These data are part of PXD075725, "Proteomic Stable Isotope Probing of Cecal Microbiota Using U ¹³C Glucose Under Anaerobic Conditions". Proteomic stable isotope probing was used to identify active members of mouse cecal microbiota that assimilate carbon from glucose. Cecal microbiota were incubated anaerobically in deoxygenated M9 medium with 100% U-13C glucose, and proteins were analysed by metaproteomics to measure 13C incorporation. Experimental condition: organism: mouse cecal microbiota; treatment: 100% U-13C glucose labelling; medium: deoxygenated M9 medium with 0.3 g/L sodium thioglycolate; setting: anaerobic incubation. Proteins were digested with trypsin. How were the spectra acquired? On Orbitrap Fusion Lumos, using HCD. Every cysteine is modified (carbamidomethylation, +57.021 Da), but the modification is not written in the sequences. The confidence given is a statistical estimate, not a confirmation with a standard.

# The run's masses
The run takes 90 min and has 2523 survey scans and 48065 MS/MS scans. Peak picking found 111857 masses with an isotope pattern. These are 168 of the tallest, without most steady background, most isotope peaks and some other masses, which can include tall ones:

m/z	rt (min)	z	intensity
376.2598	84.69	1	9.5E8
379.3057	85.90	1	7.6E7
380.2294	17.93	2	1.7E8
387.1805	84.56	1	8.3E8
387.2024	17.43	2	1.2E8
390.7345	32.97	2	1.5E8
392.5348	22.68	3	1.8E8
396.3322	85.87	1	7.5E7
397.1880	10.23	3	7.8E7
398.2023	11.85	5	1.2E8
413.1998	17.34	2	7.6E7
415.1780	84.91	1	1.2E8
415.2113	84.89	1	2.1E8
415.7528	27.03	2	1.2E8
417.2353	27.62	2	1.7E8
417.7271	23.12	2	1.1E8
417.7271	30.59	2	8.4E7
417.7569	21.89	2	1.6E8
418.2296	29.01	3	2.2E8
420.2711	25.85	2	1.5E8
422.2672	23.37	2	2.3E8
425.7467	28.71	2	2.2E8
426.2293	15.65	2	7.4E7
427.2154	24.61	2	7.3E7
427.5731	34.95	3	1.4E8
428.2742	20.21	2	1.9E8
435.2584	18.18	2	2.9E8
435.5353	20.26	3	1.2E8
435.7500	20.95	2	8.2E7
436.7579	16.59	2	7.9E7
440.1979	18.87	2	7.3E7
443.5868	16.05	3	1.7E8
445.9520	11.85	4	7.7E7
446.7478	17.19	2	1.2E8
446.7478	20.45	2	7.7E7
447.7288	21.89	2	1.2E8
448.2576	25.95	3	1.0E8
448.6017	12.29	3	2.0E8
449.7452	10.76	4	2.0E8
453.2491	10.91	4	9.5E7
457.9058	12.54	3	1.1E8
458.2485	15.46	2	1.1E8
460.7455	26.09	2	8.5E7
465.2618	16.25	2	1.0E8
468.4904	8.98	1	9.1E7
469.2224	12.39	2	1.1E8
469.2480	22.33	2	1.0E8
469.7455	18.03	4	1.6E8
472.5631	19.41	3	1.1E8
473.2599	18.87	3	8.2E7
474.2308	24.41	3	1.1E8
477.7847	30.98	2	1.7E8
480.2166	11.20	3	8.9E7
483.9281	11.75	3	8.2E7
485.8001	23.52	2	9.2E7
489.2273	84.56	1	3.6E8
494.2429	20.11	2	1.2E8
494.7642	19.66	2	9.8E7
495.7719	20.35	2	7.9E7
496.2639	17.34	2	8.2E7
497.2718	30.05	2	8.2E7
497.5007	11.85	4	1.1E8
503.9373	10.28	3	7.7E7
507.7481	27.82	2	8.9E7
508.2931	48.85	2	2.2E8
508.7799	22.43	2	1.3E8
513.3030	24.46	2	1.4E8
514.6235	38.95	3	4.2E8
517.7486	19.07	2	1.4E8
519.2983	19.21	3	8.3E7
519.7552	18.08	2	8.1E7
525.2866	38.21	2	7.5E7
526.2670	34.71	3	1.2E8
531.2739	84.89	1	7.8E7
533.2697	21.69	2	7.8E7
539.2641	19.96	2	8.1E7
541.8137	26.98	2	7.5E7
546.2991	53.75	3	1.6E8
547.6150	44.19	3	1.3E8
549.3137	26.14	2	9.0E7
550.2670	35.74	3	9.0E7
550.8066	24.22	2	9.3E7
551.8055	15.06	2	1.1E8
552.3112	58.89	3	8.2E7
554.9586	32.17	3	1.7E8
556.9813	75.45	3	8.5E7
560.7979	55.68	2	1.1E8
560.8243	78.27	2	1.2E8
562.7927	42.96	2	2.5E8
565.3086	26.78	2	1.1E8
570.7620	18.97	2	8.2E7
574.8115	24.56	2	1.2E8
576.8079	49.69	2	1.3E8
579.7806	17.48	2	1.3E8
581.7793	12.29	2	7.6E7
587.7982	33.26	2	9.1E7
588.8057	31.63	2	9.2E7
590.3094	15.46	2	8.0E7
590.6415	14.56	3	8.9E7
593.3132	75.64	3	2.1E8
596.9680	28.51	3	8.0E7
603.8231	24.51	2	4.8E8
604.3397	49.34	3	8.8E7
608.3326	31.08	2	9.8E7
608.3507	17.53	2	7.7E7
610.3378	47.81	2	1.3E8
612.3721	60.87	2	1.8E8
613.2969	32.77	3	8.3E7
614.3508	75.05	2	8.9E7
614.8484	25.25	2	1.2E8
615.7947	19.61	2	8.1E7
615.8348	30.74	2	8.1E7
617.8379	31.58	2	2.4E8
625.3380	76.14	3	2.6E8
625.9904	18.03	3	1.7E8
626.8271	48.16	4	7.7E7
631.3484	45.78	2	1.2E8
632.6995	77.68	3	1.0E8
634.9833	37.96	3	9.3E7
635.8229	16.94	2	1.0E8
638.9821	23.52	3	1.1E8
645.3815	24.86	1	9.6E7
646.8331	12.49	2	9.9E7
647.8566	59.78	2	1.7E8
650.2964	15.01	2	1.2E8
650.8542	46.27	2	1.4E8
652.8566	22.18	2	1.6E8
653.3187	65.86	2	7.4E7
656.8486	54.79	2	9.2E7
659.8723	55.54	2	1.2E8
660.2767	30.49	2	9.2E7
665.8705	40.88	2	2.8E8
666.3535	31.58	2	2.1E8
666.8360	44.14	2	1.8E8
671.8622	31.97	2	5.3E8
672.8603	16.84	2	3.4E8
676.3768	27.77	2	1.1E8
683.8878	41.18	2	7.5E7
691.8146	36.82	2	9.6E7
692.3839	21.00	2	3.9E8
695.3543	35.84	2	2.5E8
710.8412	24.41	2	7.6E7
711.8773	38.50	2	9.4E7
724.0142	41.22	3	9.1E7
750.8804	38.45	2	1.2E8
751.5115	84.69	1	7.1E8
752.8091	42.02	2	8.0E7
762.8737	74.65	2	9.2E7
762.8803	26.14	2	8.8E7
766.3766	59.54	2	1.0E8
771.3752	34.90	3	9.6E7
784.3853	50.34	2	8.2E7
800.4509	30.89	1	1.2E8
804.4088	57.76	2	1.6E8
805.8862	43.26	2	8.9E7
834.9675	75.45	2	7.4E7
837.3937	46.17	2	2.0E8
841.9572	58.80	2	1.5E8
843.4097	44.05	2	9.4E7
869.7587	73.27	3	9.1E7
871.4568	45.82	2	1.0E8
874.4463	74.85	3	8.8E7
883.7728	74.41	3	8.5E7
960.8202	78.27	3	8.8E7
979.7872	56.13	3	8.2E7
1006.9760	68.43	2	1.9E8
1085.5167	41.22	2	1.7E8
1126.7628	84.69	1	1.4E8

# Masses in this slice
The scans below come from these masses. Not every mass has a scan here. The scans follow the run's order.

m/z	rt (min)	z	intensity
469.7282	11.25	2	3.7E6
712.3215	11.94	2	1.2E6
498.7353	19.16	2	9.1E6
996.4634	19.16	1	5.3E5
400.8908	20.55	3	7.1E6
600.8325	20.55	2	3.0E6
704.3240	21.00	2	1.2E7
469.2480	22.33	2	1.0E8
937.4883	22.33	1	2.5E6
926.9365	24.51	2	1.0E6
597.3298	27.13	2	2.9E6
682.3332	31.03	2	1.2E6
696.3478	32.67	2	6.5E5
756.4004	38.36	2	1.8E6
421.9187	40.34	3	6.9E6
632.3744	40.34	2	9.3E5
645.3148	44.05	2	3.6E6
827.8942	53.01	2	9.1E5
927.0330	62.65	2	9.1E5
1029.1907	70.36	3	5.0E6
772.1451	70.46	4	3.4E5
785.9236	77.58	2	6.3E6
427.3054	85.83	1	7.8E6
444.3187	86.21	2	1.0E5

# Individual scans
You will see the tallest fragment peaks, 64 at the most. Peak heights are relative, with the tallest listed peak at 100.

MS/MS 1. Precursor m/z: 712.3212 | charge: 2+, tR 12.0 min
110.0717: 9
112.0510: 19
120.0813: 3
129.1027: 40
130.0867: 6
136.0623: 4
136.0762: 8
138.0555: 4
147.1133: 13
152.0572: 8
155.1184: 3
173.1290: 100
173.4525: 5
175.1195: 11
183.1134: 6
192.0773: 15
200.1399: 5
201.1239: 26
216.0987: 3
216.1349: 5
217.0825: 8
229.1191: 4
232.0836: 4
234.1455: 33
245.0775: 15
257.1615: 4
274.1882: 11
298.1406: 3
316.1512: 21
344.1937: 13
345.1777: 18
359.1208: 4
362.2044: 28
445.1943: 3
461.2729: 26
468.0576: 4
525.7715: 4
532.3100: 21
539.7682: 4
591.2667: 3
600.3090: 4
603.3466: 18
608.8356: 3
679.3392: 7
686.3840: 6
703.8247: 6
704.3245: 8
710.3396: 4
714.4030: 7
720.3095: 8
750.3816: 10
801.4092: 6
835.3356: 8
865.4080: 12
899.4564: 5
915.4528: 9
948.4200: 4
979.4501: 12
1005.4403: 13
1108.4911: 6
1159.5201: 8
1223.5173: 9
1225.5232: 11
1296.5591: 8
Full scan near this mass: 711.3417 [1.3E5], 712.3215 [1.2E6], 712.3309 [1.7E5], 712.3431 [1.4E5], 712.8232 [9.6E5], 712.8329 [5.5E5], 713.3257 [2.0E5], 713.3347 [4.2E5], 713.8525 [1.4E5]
Potential peptides: {"SLDENDM[Oxidation]AAVQSK": "99%"}
Fragment ions: 147.1133 = y1+, 234.1455 = y2+, 362.2044 = y3+, 461.2729 = y4+, 532.3100 = y5+, 603.3466 = y6+, 750.3816 = y7+, 865.4080 = y8+, 979.4501 = y9+, 1108.4911 = y10+, 1223.5173 = y11+, 201.1239 = b2+, 316.1512 = b3+, 445.1943 = b4+, 129.1027 = y1-H2O+, 130.0867 = y1-NH3+, 216.1349 = y2-H2O+, 344.1937 = y3-H2O+, 345.1777 = y3-NH3+, 686.3840 = y7-CH4SO+, 801.4092 = y8-CH4SO+, 915.4528 = y9-CH4SO+, 1159.5201 = y11-CH4SO+, 183.1134 = b2-H2O+, 298.1406 = b3-H2O+, 173.1290 = a2+, 216.0987 = int. QS, 217.0825 = int. DE-CO, 229.1191 = int. LD, 245.0775 = int. DE, 359.1208 = int. DEN

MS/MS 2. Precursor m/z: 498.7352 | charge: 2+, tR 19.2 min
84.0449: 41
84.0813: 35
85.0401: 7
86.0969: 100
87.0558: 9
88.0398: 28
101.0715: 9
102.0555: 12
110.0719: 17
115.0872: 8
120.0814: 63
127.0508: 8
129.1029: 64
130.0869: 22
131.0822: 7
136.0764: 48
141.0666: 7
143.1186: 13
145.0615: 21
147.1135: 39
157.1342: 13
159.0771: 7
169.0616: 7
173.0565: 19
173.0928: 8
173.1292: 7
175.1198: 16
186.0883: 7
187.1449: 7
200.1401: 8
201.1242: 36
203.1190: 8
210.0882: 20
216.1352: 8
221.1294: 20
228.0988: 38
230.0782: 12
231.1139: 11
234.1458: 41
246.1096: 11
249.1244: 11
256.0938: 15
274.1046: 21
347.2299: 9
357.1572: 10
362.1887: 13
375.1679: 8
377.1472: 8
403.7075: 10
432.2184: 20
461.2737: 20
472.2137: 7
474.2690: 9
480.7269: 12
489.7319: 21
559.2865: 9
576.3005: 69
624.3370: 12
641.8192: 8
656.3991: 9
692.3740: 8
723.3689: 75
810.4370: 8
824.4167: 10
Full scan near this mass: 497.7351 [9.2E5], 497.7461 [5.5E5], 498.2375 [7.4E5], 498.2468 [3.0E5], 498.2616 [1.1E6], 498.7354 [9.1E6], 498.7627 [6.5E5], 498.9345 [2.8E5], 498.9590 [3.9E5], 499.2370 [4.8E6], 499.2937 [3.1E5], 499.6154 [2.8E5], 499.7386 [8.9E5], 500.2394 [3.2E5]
Potential peptides: {"DGTFDNLSK": "99%"}
Fragment ions: 147.1135 = y1+, 234.1458 = y2+, 347.2299 = y3+, 461.2737 = y4+, 576.3005 = y5+, 723.3689 = y6+, 362.1887 = y6++, 824.4167 = y7+, 173.0565 = b2+, 274.1046 = b3+, 129.1029 = y1-H2O+, 130.0869 = y1-NH3+, 216.1352 = y2-H2O+, 403.7075 = y7-H2O++, 432.2184 = y8-H2O++, 256.0938 = b3-H2O+, 88.0398 = a1+, 145.0615 = a2+, 246.1096 = a3+, 489.7319 = precursor-H2O++, 131.0822 = int. GT-CO, 141.0666 = int. GT-H2O, 159.0771 = int. GT, 173.1292 = int. LS-CO, 201.1242 = int. LS, 221.1294 = int. TF-CO, 230.0782 = int. DN, 231.1139 = int. TF-H2O, 249.1244 = int. TF, 377.1472 = int. FDN, 84.0813 = K-NH3 immonium, 86.0969 = L/I immonium, 87.0558 = N immonium, 120.0814 = F immonium

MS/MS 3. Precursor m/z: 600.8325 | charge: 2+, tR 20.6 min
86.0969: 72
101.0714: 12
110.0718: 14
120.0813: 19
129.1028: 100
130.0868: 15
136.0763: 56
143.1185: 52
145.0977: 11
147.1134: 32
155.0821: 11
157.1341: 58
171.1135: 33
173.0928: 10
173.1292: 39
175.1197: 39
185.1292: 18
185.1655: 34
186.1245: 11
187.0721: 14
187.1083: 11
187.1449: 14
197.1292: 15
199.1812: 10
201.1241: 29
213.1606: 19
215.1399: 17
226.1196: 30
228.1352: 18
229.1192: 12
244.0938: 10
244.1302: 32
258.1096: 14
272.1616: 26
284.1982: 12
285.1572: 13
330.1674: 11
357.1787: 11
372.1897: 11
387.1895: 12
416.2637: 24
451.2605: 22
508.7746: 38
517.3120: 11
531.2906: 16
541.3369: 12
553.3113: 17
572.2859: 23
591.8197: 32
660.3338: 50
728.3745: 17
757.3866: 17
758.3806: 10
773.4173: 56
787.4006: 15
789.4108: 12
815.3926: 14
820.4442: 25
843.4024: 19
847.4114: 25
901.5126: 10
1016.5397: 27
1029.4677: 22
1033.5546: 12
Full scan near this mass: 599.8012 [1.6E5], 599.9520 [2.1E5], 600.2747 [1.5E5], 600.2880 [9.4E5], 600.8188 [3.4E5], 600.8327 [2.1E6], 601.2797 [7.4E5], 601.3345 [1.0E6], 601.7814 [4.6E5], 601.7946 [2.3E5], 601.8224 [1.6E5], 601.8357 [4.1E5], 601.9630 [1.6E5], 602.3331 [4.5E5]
Potential peptides: {"AIDKLEDQIR": "99%"}
Fragment ions: 175.1197 = y1+, 416.2637 = y3+, 531.2906 = y4+, 660.3338 = y5+, 773.4173 = y6+, 901.5126 = y7+, 451.2605 = y7++, 1016.5397 = y8+, 508.7746 = y8++, 185.1292 = b2+, 541.3369 = b5+, 157.1341 = a2+, 272.1616 = a3+, 357.1787 = int. DQI, 86.0969 = L/I immonium, 101.0714 = Q immonium

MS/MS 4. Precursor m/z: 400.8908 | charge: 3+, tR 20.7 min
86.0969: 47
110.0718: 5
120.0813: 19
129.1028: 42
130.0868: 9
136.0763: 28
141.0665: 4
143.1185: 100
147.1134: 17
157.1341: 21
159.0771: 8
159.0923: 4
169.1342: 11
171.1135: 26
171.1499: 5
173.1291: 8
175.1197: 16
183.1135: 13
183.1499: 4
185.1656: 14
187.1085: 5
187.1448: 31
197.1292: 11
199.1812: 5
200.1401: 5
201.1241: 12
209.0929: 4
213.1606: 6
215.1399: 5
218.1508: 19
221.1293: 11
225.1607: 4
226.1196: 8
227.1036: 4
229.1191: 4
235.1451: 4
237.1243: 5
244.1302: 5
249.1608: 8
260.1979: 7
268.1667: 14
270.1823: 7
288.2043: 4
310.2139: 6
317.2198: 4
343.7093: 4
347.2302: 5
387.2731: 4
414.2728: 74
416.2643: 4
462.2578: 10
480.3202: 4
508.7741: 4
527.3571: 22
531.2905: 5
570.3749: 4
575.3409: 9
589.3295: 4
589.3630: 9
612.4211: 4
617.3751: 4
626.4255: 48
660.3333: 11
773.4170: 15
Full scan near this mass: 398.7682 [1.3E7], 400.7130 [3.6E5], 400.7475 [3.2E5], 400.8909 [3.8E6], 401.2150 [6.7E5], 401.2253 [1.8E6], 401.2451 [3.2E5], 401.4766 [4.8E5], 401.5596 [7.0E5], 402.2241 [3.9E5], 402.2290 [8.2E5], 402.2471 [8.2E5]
The same neutral mass as scan 3, in a different charge state and at about the same time. The peaks in common include scan 3's y1+, y3+, y4+, y5+, y6+ and y8++.
Potential peptides: {"AIDKLEDQIR": "90%"}
Fragment ions: 175.1197 = y1+, 288.2043 = y2+, 416.2643 = y3+, 531.2905 = y4+, 660.3333 = y5+, 773.4170 = y6+, 508.7741 = y8++, 157.1341 = a2+, 86.0969 = L/I immonium

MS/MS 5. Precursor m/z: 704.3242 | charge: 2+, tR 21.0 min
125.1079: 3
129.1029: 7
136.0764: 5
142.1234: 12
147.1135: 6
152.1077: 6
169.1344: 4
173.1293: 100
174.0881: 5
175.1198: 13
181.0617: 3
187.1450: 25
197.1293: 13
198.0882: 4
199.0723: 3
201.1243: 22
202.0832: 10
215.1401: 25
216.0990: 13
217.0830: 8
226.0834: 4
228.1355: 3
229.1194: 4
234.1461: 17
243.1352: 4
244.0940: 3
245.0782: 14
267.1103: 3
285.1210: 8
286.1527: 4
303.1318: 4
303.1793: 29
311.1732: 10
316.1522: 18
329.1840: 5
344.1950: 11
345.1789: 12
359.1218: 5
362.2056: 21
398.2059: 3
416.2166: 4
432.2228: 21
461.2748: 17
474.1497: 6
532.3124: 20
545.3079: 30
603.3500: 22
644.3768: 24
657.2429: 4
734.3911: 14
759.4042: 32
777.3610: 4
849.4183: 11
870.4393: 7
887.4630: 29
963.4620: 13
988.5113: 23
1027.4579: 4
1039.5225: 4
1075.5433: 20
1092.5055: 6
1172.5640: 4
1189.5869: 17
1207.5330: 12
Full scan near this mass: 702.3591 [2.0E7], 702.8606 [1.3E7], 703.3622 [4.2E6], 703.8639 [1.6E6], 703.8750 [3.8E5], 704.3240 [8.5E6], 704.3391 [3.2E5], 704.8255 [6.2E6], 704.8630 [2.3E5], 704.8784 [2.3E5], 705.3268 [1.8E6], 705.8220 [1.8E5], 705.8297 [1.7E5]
Compared with scan 1, this peptide measures about 15.99 Da lighter. Recurring here: that scan's b2+, b3+, y1+, y2+, y3+, y4+, y5+ and y6+. Shifted by that mass: that scan's y7+ to 734.3911, y8+ to 849.4183, y9+ to 963.4620, y10+ to 1092.5055, y11+ to 1207.5330.
Potential peptides: {"SLDENDMAAVQSK": "99%"}
Fragment ions: 147.1135 = y1+, 234.1461 = y2+, 362.2056 = y3+, 461.2748 = y4+, 532.3124 = y5+, 603.3500 = y6+, 734.3911 = y7+, 849.4183 = y8+, 963.4620 = y9+, 1092.5055 = y10+, 1207.5330 = y11+, 201.1243 = b2+, 316.1522 = b3+, 129.1029 = y1-H2O+, 344.1950 = y3-H2O+, 345.1789 = y3-NH3+, 657.2429 = b6-NH3+, 173.1293 = a2+, 359.1218 = int. DEN, 474.1497 = int. DEND

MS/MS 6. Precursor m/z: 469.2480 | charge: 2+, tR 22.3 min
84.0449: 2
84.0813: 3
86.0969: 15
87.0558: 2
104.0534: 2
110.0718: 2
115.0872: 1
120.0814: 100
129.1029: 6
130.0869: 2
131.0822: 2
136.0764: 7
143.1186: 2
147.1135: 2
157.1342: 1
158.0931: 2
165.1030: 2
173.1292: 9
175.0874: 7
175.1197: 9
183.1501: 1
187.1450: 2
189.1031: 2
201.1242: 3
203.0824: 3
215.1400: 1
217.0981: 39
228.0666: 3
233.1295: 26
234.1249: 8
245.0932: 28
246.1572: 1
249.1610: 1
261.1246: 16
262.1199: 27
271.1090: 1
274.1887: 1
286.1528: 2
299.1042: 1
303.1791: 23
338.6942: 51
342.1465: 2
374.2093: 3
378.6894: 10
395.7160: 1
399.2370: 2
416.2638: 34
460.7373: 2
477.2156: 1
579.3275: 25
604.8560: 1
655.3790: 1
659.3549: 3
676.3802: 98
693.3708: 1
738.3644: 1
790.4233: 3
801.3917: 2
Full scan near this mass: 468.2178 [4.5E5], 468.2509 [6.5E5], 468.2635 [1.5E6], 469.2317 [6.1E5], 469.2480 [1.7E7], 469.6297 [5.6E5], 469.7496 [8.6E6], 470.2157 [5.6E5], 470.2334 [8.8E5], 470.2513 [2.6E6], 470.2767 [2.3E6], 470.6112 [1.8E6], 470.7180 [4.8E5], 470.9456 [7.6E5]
Potential peptides: {"FNPYIGAR": "99%"}
Fragment ions: 175.1197 = y1+, 246.1572 = y2+, 303.1791 = y3+, 416.2638 = y4+, 579.3275 = y5+, 676.3802 = y6+, 338.6942 = y6++, 790.4233 = y7+, 395.7160 = y7++, 262.1199 = b2+, 158.0931 = y1-NH3+, 286.1528 = y3-NH3+, 399.2370 = y4-NH3+, 659.3549 = y6-NH3+, 245.0932 = b2-NH3+, 342.1465 = b3-NH3+, 234.1249 = a2+, 460.7373 = precursor-NH3++, 233.1295 = int. PY-CO, 261.1246 = int. PY, 374.2093 = int. PYI, 86.0969 = L/I immonium, 87.0558 = N immonium, 120.0814 = F immonium, 136.0764 = Y immonium

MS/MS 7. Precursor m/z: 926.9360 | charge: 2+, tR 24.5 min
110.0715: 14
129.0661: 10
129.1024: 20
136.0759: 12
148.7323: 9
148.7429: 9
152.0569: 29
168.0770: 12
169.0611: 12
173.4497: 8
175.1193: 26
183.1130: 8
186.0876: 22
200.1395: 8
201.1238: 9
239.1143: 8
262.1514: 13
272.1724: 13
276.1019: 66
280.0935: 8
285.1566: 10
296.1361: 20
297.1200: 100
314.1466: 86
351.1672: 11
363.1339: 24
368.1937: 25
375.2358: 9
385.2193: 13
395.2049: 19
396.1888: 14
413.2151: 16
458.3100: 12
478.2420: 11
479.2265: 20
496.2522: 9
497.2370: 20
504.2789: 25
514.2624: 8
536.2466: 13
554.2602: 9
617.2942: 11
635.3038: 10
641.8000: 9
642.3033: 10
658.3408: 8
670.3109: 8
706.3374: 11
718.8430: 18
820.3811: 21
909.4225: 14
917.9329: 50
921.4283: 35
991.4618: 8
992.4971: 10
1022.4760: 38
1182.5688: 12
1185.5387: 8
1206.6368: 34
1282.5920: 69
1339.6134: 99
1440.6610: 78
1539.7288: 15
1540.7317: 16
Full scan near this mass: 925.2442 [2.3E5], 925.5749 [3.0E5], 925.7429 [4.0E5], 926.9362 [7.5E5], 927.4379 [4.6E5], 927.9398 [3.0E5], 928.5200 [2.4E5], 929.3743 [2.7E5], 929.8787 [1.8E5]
Potential peptides: {"QGQVTGPYTTNSDELSR": "99%"}
Fragment ions: 175.1193 = y1+, 262.1514 = y2+, 375.2358 = y3+, 504.2789 = y4+, 706.3374 = y6+, 820.3811 = y7+, 921.4283 = y8+, 1022.4760 = y9+, 1185.5387 = y10+, 1282.5920 = y11+, 641.8000 = y11++, 1339.6134 = y12+, 670.3109 = y12++, 1440.6610 = y13+, 1539.7288 = y14+, 186.0876 = b2+, 314.1466 = b3+, 413.2151 = b4+, 514.2624 = b5+, 168.0770 = b2-H2O+, 169.0611 = b2-NH3+, 296.1361 = b3-H2O+, 297.1200 = b3-NH3+, 395.2049 = b4-H2O+, 396.1888 = b4-NH3+, 496.2522 = b5-H2O+, 497.2370 = b5-NH3+, 554.2602 = b6-NH3+, 385.2193 = a4+, 917.9329 = precursor-H2O++, 183.1130 = int. VT-H2O, 201.1238 = int. VT, 285.1566 = int. GQV, 136.0759 = Y immonium, 642.3033 = y11++ 13C, 1540.7317 = y14+ 13C

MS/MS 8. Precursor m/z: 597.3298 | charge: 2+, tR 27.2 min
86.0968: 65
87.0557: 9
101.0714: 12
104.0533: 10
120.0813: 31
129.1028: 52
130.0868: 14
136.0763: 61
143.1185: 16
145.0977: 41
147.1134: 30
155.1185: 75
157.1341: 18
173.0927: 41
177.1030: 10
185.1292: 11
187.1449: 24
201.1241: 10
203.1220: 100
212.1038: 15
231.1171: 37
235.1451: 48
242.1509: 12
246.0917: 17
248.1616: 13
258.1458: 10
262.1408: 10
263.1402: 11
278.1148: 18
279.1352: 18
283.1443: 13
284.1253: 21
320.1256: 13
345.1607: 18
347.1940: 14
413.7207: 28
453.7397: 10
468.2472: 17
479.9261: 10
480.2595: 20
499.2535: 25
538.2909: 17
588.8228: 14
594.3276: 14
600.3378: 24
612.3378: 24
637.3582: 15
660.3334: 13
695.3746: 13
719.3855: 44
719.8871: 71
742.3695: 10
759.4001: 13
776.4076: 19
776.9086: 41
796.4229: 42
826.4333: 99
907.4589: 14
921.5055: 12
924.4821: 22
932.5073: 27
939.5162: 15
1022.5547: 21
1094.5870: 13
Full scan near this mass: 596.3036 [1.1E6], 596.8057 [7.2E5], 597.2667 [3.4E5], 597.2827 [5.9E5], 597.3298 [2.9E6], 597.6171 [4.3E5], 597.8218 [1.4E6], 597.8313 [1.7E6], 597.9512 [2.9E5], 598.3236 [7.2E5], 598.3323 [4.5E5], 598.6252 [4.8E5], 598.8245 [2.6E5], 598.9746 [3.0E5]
Potential peptides: {"VGLQTNLGYTK": "99%"}
Fragment ions: 147.1134 = y1+, 248.1616 = y2+, 468.2472 = y4+, 695.3746 = y6+, 796.4229 = y7+, 924.4821 = y8+, 1094.5870 = y10+, 130.0868 = y1-NH3+, 907.4589 = y8-NH3+, 453.7397 = y8-H2O++, 129.1028 = a2+, 588.8228 = precursor-NH3++, 86.0968 = L/I immonium, 87.0557 = N immonium, 101.0714 = Q immonium, 136.0763 = Y immonium

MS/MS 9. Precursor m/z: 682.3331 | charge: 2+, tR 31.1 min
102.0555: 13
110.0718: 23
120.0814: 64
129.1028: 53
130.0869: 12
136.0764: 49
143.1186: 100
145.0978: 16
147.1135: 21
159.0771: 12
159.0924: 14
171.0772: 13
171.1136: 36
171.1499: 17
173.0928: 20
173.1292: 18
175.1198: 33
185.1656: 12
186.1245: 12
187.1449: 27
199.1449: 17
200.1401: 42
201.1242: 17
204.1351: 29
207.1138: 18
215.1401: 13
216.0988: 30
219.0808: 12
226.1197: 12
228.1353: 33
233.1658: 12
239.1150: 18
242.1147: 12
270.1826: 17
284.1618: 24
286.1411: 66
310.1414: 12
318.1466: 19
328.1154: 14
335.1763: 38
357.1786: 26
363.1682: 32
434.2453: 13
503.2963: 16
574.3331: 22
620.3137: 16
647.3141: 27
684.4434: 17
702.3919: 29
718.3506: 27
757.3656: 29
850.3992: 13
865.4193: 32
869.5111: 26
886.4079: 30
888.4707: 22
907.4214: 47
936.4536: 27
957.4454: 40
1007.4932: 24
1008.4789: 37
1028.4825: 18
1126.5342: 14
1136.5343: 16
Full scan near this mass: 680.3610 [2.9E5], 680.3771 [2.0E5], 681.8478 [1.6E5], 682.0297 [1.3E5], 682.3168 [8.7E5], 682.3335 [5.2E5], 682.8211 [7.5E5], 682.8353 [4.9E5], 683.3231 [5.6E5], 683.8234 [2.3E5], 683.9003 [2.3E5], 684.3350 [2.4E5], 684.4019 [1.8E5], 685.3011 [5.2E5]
Potential peptides: {"NLEAAFAGESQAR": "99%"}
Fragment ions: 175.1198 = y1+, 647.3141 = y6+, 718.3506 = y7+, 865.4193 = y8+, 936.4536 = y9+, 1007.4932 = y10+, 1136.5343 = y11+, 228.1353 = b2+, 357.1786 = b3+, 200.1401 = a2+, 102.0555 = E immonium, 120.0814 = F immonium

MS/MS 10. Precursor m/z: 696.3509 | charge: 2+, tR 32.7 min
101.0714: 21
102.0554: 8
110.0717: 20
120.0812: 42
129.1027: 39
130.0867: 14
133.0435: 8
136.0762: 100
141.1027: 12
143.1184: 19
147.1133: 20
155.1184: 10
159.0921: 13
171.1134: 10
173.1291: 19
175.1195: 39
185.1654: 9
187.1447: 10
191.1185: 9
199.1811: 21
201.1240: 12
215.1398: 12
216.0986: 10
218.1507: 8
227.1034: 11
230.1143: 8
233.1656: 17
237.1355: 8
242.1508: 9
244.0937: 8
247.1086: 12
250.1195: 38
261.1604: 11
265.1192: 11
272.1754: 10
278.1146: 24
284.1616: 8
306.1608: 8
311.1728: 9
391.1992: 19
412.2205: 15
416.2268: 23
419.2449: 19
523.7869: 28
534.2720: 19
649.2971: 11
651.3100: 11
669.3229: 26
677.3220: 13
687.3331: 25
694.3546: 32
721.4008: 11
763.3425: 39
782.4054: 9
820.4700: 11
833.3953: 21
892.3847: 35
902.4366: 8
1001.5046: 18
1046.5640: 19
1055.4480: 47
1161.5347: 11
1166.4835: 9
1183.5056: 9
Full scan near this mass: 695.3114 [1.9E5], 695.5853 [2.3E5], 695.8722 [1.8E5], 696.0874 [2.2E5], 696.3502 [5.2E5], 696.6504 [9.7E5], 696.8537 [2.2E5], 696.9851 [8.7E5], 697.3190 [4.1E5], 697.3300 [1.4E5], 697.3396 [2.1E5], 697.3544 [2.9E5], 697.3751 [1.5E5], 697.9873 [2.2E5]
Potential peptides: none found

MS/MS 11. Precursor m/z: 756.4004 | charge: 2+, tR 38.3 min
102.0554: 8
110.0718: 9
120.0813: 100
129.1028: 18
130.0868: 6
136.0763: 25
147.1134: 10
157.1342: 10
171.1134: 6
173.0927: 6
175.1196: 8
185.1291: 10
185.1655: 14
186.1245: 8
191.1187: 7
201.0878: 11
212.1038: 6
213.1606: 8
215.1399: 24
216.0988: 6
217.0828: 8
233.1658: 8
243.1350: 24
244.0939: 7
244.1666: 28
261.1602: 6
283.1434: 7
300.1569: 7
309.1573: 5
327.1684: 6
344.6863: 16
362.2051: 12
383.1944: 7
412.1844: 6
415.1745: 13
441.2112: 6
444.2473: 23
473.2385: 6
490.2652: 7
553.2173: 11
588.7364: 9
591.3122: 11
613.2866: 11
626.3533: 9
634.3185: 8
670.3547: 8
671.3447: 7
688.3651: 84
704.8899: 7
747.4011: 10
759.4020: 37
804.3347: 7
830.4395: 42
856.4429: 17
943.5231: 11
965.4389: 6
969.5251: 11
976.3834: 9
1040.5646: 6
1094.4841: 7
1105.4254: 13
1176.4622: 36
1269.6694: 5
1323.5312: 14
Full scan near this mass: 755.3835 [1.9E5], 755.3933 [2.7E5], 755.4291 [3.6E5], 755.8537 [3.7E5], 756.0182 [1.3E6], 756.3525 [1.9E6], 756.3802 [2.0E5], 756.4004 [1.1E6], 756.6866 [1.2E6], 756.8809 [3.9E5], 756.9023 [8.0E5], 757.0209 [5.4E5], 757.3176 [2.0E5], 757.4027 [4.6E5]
Potential peptides: {"IEAGTAITEGPLDPK": "99%"}
Fragment ions: 147.1134 = y1+, 244.1666 = y2+, 626.3533 = y6+, 856.4429 = y8+, 969.5251 = y9+, 1040.5646 = y10+, 1269.6694 = y13+, 243.1350 = b2+, 129.1028 = y1-H2O+, 130.0868 = y1-NH3+, 591.3122 = y12-NH3++, 215.1399 = a2+, 747.4011 = precursor-H2O++, 102.0554 = E immonium

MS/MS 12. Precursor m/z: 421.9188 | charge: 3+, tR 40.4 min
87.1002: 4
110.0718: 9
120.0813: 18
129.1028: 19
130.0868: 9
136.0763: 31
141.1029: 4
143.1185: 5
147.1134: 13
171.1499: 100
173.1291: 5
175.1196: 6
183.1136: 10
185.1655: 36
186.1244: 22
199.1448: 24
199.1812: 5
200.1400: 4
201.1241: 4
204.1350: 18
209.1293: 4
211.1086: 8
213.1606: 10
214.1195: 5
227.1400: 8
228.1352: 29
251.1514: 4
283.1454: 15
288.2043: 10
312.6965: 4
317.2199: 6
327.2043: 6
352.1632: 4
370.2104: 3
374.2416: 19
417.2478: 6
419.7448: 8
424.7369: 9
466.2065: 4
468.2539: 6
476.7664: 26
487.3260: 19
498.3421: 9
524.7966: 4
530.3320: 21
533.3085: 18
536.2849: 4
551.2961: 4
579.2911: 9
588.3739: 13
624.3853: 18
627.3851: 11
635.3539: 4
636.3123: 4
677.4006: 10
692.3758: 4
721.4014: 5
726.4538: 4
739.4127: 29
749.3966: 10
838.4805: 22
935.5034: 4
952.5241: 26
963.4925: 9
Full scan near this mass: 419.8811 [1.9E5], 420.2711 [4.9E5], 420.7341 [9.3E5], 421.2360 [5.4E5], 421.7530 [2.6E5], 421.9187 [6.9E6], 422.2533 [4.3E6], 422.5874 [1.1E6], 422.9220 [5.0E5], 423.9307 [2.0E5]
Potential peptides: {"VVINVDHLGLGK": "99%"}
Fragment ions: 147.1134 = y1+, 204.1350 = y2+, 317.2199 = y3+, 374.2416 = y4+, 487.3260 = y5+, 624.3853 = y6+, 312.6965 = y6++, 739.4127 = y7+, 370.2104 = y7++, 838.4805 = y8+, 419.7448 = y8++, 952.5241 = y9+, 476.7664 = y9++, 533.3085 = y10++, 199.1448 = b2+, 129.1028 = y1-H2O+, 130.0868 = y1-NH3+, 186.1244 = y2-H2O+, 721.4014 = y7-H2O+, 935.5034 = y9-NH3+, 468.2539 = y9-NH3++, 524.7966 = y10-NH3++, 171.1499 = a2+, 185.1655 = int. VI-CO, 200.1400 = int. IN-CO, 213.1606 = int. VI, 214.1195 = int. NV, 228.1352 = int. IN, 251.1514 = int. HL, 327.2043 = int. VIN, 352.1632 = int. VDH, 466.2065 = int. NVDH, 110.0718 = H immonium

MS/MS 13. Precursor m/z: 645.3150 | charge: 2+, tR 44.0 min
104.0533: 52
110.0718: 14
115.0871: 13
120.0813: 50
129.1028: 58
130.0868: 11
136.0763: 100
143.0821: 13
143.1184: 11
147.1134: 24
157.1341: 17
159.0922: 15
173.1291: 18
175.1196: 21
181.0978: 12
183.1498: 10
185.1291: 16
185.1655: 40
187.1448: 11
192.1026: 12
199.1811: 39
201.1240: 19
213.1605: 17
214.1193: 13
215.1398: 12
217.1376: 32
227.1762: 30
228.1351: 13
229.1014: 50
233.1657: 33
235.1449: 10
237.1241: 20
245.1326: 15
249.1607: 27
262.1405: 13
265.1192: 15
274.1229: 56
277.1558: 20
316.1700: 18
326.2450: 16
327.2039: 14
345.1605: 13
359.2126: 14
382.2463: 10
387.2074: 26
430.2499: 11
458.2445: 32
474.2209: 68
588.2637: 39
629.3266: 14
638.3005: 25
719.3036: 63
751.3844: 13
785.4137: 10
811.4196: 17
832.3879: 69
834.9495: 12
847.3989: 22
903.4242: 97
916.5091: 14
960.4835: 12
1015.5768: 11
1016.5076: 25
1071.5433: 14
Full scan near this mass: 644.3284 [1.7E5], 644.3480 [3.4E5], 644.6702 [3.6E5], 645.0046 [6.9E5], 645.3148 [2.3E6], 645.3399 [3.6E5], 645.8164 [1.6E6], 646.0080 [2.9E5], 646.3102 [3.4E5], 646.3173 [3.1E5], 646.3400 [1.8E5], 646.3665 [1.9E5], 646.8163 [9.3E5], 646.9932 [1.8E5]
Potential peptides: {"AAMLAIMNPDDK": "99%"}
Fragment ions: 147.1134 = y1+, 262.1405 = y2+, 474.2209 = y4+, 588.2637 = y5+, 719.3036 = y6+, 832.3879 = y7+, 903.4242 = y8+, 1016.5076 = y9+, 143.0821 = b2+, 274.1229 = b3+, 387.2074 = b4+, 458.2445 = b5+, 129.1028 = y1-H2O+, 130.0868 = y1-NH3+, 115.0871 = a2+, 359.2126 = a4+, 430.2499 = a5+, 316.1700 = int. AML, 104.0533 = M immonium

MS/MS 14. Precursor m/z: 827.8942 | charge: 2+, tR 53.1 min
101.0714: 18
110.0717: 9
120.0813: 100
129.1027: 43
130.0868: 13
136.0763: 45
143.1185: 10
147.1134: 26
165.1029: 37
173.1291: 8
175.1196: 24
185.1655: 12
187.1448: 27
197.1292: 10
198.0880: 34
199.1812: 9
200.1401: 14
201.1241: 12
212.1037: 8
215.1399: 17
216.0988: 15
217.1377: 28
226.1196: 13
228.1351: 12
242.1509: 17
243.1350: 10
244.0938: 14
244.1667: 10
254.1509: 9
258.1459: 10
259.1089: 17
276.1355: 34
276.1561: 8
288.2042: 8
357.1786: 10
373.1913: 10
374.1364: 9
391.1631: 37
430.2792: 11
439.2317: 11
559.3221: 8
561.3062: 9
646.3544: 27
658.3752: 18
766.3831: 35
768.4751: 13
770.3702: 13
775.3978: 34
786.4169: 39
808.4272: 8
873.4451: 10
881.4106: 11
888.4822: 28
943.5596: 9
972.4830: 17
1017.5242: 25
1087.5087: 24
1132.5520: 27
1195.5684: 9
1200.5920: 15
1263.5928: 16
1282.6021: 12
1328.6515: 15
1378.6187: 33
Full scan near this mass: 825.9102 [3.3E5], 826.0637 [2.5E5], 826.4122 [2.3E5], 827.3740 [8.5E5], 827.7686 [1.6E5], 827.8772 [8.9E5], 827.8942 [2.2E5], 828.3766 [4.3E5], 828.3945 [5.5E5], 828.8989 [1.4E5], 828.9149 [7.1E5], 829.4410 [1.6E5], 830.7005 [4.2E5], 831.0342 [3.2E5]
Potential peptides: {"MLQSGGTVDPMDLYK": "90%"}
Fragment ions: 147.1134 = y1+, 766.3831 = y6+, 881.4106 = y7+, 1195.5684 = y11+, 1282.6021 = y12+, 373.1913 = b3+, 129.1027 = y1-H2O+, 130.0868 = y1-NH3+, 217.1377 = a2+, 101.0714 = Q immonium, 136.0763 = Y immonium
Probably co-isolated: FQDMDELESEAAIR/2 at m/z 827.38, with 175.1196 = y1+, 276.1355 = b2+, 288.2042 = y2+, 391.1631 = b3+, 430.2792 = y4+, 559.3221 = y5+, 646.3544 = y6+, 775.3978 = y7+, 888.4822 = y8+, 1017.5242 = y9+, 1132.5520 = y10+, 1263.5928 = y11+, 1378.6187 = y12+

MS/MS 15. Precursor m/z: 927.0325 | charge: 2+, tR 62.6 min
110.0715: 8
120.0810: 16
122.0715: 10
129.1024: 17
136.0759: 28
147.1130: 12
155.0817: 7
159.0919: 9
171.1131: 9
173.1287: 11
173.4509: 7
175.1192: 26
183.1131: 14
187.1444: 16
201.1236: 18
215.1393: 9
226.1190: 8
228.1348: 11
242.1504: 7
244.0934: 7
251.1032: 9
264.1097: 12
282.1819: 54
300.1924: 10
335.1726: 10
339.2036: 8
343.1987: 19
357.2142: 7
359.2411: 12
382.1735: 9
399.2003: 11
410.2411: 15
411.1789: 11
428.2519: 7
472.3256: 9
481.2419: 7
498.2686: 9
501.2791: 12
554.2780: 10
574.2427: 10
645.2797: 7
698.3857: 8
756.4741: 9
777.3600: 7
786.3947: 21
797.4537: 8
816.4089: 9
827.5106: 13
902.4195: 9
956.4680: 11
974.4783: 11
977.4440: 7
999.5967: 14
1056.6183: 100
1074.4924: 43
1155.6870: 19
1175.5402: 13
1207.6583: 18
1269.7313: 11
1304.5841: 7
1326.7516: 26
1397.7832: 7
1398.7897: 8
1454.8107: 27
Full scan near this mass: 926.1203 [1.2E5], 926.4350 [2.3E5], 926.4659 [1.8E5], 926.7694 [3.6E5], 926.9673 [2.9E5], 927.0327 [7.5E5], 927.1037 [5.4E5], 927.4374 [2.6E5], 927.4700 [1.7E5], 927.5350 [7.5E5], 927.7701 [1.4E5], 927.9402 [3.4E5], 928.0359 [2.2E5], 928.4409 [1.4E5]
Potential peptides: {"VTVVGAGNVGATAANVIALR": "99%"}
Fragment ions: 175.1192 = y1+, 359.2411 = y3+, 472.3256 = y4+, 756.4741 = y7+, 827.5106 = y8+, 999.5967 = y10+, 1056.6183 = y11+, 1155.6870 = y12+, 1269.7313 = y13+, 1326.7516 = y14+, 1397.7832 = y15+, 1454.8107 = y16+, 201.1236 = b2+, 300.1924 = b3+, 698.3857 = b8+, 797.4537 = b9+, 183.1131 = b2-H2O+, 282.1819 = b3-H2O+, 173.1287 = a2+, 228.1348 = int. VGA, 357.2142 = int. TVVG, 1398.7897 = y15+ 13C

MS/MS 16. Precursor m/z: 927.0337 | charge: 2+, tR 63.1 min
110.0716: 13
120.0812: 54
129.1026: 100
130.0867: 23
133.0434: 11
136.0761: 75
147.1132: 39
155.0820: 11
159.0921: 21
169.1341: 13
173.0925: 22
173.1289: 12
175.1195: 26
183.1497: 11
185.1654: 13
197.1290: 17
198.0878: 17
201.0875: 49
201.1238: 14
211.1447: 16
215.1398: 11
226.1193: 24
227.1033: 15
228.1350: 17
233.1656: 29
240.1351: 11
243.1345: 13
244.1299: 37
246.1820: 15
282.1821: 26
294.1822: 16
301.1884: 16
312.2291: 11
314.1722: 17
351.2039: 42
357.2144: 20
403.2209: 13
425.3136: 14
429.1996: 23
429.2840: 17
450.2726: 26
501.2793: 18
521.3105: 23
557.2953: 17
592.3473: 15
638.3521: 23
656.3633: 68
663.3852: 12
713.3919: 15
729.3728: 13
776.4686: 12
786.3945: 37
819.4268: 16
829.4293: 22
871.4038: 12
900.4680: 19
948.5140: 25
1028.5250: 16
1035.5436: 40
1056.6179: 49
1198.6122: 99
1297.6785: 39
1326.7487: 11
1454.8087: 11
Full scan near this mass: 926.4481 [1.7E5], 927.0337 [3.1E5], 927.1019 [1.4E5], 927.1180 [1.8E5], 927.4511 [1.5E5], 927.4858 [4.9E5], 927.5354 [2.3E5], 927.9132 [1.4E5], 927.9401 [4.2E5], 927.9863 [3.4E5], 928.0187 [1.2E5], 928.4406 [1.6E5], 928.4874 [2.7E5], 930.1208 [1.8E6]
The same precursor as scan 15 and at about the same time. Recurring here: scan 15's b2+, y1+, y11+, y14+ and y16+.
Potential peptides: {"VTVVGAGNVGATAANVIALR": "90%"}
Fragment ions: 175.1195 = y1+, 1056.6179 = y11+, 1326.7487 = y14+, 1454.8087 = y16+, 201.1238 = b2+, 282.1821 = b3-H2O+, 173.1289 = a2+
Probably co-isolated: AELDKVYSGDIAAAVGFK/2 at m/z 927.49, with 147.1132 = y1+, 201.0875 = b2+, 294.1822 = y2+, 314.1722 = b3+, 351.2039 = y3+, 429.1996 = b4+, 450.2726 = y4+, 521.3105 = y5+, 557.2953 = b5+, 592.3473 = y6+, 656.3633 = b6+, 663.3852 = y7+, 776.4686 = y8+, 819.4268 = b7+, 948.5140 = y10+, 1035.5436 = y11+, 1198.6122 = y12+, 1297.6785 = y13+

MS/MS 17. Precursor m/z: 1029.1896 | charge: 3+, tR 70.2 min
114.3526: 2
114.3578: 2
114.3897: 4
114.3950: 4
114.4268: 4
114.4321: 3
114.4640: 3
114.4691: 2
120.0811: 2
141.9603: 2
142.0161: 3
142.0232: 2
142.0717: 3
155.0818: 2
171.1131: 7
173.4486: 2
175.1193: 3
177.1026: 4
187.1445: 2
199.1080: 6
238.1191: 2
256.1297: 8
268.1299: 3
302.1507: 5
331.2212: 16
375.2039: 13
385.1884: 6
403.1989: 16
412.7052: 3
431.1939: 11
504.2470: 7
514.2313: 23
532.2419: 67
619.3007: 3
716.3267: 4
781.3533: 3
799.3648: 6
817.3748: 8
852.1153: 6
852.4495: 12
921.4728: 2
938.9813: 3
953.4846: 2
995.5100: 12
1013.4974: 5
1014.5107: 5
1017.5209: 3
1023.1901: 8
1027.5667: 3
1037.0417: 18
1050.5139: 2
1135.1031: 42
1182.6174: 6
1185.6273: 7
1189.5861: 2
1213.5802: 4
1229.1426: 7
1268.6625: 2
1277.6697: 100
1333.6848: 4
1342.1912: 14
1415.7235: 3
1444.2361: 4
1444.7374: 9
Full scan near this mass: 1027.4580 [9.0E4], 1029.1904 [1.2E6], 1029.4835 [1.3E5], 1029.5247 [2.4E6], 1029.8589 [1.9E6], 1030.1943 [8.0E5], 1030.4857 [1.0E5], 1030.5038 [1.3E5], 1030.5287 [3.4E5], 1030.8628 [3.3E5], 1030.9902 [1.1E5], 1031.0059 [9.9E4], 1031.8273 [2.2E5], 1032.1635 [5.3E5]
Potential peptides: {"TPGFEPSTPVPVGGVILAEGNIEYNTDRR": "90%"}
Fragment ions: 175.1193 = y1+, 331.2212 = y2+, 412.7052 = y6++, 619.3007 = y10++, 938.9813 = y17++, 1037.0417 = y19++, 1135.1031 = y21++, 1185.6273 = y22++, 1229.1426 = y23++, 1277.6697 = y24++, 1342.1912 = y25++, 1415.7235 = y26++, 1444.2361 = y27++, 995.5100 = y28+++, 199.1080 = b2+, 256.1297 = b3+, 403.1989 = b4+, 532.2419 = b5+, 716.3267 = b7+, 817.3748 = b8+, 1013.4974 = b10+, 1268.6625 = y24-H2O++, 1333.6848 = y25-NH3++, 238.1191 = b3-H2O+, 385.1884 = b4-H2O+, 514.2313 = b5-H2O+, 799.3648 = b8-H2O+, 171.1131 = a2+, 375.2039 = a4+, 504.2470 = a5+, 1023.1901 = precursor-H2O+++, 155.0818 = int. PG, 302.1507 = int. PGF, 431.1939 = int. PGFE, 120.0811 = F immonium, 1444.7374 = y27++ 13C

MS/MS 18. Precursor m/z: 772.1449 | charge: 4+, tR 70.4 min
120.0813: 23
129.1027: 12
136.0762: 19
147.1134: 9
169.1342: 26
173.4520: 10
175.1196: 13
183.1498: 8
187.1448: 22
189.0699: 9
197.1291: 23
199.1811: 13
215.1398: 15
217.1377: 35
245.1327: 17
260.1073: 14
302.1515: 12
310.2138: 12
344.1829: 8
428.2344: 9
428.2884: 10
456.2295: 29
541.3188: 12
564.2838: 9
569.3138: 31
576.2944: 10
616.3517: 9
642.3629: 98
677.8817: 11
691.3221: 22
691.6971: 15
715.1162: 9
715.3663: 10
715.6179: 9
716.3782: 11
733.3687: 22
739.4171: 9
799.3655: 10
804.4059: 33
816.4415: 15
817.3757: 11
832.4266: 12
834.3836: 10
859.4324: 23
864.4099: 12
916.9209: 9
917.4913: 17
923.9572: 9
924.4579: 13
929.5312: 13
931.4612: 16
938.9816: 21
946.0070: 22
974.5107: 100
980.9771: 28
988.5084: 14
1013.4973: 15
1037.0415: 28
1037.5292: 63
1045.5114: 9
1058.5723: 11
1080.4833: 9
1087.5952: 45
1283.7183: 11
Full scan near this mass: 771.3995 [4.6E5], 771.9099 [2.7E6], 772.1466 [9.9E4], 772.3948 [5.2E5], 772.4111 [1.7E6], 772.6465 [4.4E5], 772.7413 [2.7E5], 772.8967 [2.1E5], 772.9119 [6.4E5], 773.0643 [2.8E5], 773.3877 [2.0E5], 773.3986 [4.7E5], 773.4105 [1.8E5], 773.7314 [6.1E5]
Same neutral mass as scan 17, at another charge and at about the same time. The peaks in common include scan 17's b8+, b10+, y1+, y17++ and y19++.
Potential peptides: {"TPGFEPSTPVPVGGVILAEGNIEYNTDRR": "60%", "something else": "40%"}
Fragment ions: 175.1196 = y1+, 832.4266 = y14++, 938.9816 = y17++, 988.5084 = y18++, 1037.0415 = y19++, 691.6971 = y19+++, 817.3757 = b8+, 1013.4973 = b10+, 428.2344 = y3-H2O+, 799.3655 = b8-H2O+, 120.0813 = F immonium, 136.0762 = Y immonium
Probably co-isolated: MGAPVIGLIDCAGIR/2 at m/z 771.91, with 189.0699 = b2+, 260.1073 = b3+, 456.2295 = b5+, 569.3138 = b6+, 576.2944 = y5+, 691.3221 = y6+, 739.4171 = b8+, 804.4059 = y7+, 917.4913 = y8+, 974.5107 = y9+, 1087.5952 = y10+, 1283.7183 = y12+

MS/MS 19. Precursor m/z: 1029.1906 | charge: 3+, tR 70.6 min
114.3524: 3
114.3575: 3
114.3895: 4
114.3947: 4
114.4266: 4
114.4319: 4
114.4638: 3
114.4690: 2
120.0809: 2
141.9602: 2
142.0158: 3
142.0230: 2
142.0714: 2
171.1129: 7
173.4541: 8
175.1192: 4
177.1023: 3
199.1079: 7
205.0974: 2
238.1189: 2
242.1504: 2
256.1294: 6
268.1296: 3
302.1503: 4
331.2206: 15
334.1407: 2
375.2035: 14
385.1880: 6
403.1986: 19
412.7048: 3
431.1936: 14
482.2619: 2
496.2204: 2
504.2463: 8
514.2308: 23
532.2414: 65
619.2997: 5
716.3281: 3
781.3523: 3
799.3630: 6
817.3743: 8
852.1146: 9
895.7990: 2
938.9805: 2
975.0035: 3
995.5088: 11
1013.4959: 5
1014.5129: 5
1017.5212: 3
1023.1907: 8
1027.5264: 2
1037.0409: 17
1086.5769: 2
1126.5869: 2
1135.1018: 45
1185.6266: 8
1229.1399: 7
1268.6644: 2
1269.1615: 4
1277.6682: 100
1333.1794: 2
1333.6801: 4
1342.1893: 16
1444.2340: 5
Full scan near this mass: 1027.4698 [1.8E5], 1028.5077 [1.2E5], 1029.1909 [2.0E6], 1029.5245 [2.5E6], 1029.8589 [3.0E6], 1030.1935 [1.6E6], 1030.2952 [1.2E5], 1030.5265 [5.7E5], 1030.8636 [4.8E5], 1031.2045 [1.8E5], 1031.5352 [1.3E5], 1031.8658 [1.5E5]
The same precursor as scan 17 and at about the same time. The peaks in common include scan 17's y19++, y21++, y22++, y23++, y24++, y25++, y27++ and y28+++.
Potential peptides: {"TPGFEPSTPVPVGGVILAEGNIEYNTDRR": "99%"}
Fragment ions: 175.1192 = y1+, 331.2206 = y2+, 412.7048 = y6++, 619.2997 = y10++, 938.9805 = y17++, 1037.0409 = y19++, 1086.5769 = y20++, 1135.1018 = y21++, 1185.6266 = y22++, 1229.1399 = y23++, 1277.6682 = y24++, 1342.1893 = y25++, 1444.2340 = y27++, 995.5088 = y28+++, 199.1079 = b2+, 256.1294 = b3+, 403.1986 = b4+, 532.2414 = b5+, 716.3281 = b7+, 817.3743 = b8+, 1013.4959 = b10+, 1126.5869 = y21-NH3++, 1268.6644 = y24-H2O++, 1269.1615 = y24-NH3++, 1333.1794 = y25-H2O++, 1333.6801 = y25-NH3++, 238.1189 = b3-H2O+, 385.1880 = b4-H2O+, 514.2308 = b5-H2O+, 799.3630 = b8-H2O+, 171.1129 = a2+, 375.2035 = a4+, 504.2463 = a5+, 1023.1907 = precursor-H2O+++, 177.1023 = int. GF-CO, 205.0974 = int. GF, 302.1503 = int. PGF, 334.1407 = int. GFE, 431.1936 = int. PGFE, 482.2619 = int. PSTPV, 120.0809 = F immonium

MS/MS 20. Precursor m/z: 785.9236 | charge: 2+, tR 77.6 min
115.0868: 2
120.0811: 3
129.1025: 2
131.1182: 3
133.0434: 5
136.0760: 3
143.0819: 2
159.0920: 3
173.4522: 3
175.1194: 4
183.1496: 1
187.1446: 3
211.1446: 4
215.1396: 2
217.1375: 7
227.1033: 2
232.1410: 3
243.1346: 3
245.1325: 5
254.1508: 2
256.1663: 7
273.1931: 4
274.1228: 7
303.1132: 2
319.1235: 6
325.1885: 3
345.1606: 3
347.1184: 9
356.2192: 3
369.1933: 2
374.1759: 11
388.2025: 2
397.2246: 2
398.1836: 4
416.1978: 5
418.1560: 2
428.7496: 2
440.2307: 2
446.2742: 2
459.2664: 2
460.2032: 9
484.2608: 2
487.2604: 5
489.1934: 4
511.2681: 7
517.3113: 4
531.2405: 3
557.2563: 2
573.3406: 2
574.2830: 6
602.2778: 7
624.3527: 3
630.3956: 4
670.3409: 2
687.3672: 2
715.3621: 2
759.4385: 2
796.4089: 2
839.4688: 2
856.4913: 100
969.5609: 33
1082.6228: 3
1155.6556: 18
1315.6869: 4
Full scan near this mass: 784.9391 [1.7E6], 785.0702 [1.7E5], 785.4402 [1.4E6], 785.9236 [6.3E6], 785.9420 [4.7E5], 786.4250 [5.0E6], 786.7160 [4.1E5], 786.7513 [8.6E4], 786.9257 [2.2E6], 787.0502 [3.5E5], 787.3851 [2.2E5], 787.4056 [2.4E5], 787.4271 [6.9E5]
Potential peptides: {"AALCWLPELASLAR": "99%"}
Fragment ions: 175.1194 = y1+, 446.2742 = y4+, 517.3113 = y5+, 630.3956 = y6+, 759.4385 = y7+, 856.4913 = y8+, 428.7496 = y8++, 1155.6556 = y10+, 1315.6869 = y11+, 143.0819 = b2+, 256.1663 = b3+, 416.1978 = b4+, 602.2778 = b5+, 715.3621 = b6+, 839.4688 = y8-NH3+, 398.1836 = b4-H2O+, 115.0868 = a2+, 388.2025 = a4+, 574.2830 = a5+, 687.3672 = a6+, 183.1496 = int. LP-CO, 211.1446 = int. LP, 215.1396 = int. EL-CO, 227.1033 = int. PE, 243.1346 = int. EL, 274.1228 = int. LC, 319.1235 = int. CW-CO, 345.1606 = int. ALC, 347.1184 = int. CW, 397.2246 = int. WLP, 460.2032 = int. LCW, 531.2405 = int. ALCW, 557.2563 = int. CWLP, 133.0434 = C(cam) immonium, 159.0920 = W immonium
Probably co-isolated: MIEIIPAIDLIDGR/2 at m/z 784.94, with 232.1410 = y2+, 245.1325 = b2+, 374.1759 = b3+, 487.2604 = b4+, 573.3406 = y5+, 1082.6228 = y10+

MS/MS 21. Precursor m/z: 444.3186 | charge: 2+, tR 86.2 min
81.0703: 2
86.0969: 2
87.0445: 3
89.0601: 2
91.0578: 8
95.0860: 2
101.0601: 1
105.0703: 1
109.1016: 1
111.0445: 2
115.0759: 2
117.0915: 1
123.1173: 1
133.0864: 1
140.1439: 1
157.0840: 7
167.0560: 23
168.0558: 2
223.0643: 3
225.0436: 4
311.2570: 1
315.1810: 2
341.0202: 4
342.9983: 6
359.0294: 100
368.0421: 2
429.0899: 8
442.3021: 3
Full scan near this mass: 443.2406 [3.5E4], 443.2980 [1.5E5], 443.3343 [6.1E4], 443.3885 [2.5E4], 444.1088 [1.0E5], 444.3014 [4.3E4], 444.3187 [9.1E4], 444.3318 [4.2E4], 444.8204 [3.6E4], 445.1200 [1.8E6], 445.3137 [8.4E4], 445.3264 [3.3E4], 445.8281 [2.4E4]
Potential peptides: unknown

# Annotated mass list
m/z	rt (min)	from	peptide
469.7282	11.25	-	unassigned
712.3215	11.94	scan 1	SLDENDM[Oxidation]AAVQSK
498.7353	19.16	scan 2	DGTFDNLSK
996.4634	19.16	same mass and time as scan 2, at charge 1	DGTFDNLSK
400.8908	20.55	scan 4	AIDKLEDQIR
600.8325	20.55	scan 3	AIDKLEDQIR
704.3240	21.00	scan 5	SLDENDMAAVQSK
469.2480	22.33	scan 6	FNPYIGAR
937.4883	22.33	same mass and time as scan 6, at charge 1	FNPYIGAR
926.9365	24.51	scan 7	QGQVTGPYTTNSDELSR
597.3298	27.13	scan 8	VGLQTNLGYTK
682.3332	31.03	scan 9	NLEAAFAGESQAR
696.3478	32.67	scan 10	unassigned
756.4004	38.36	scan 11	IEAGTAITEGPLDPK
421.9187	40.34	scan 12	VVINVDHLGLGK
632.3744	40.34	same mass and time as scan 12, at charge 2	VVINVDHLGLGK
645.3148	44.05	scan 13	AAMLAIMNPDDK
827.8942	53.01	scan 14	MLQSGGTVDPMDLYK
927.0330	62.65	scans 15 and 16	VTVVGAGNVGATAANVIALR
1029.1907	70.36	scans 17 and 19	TPGFEPSTPVPVGGVILAEGNIEYNTDRR
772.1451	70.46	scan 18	TPGFEPSTPVPVGGVILAEGNIEYNTDRR (uncertain)
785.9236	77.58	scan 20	AALCWLPELASLAR
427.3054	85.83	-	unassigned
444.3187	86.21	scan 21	unassigned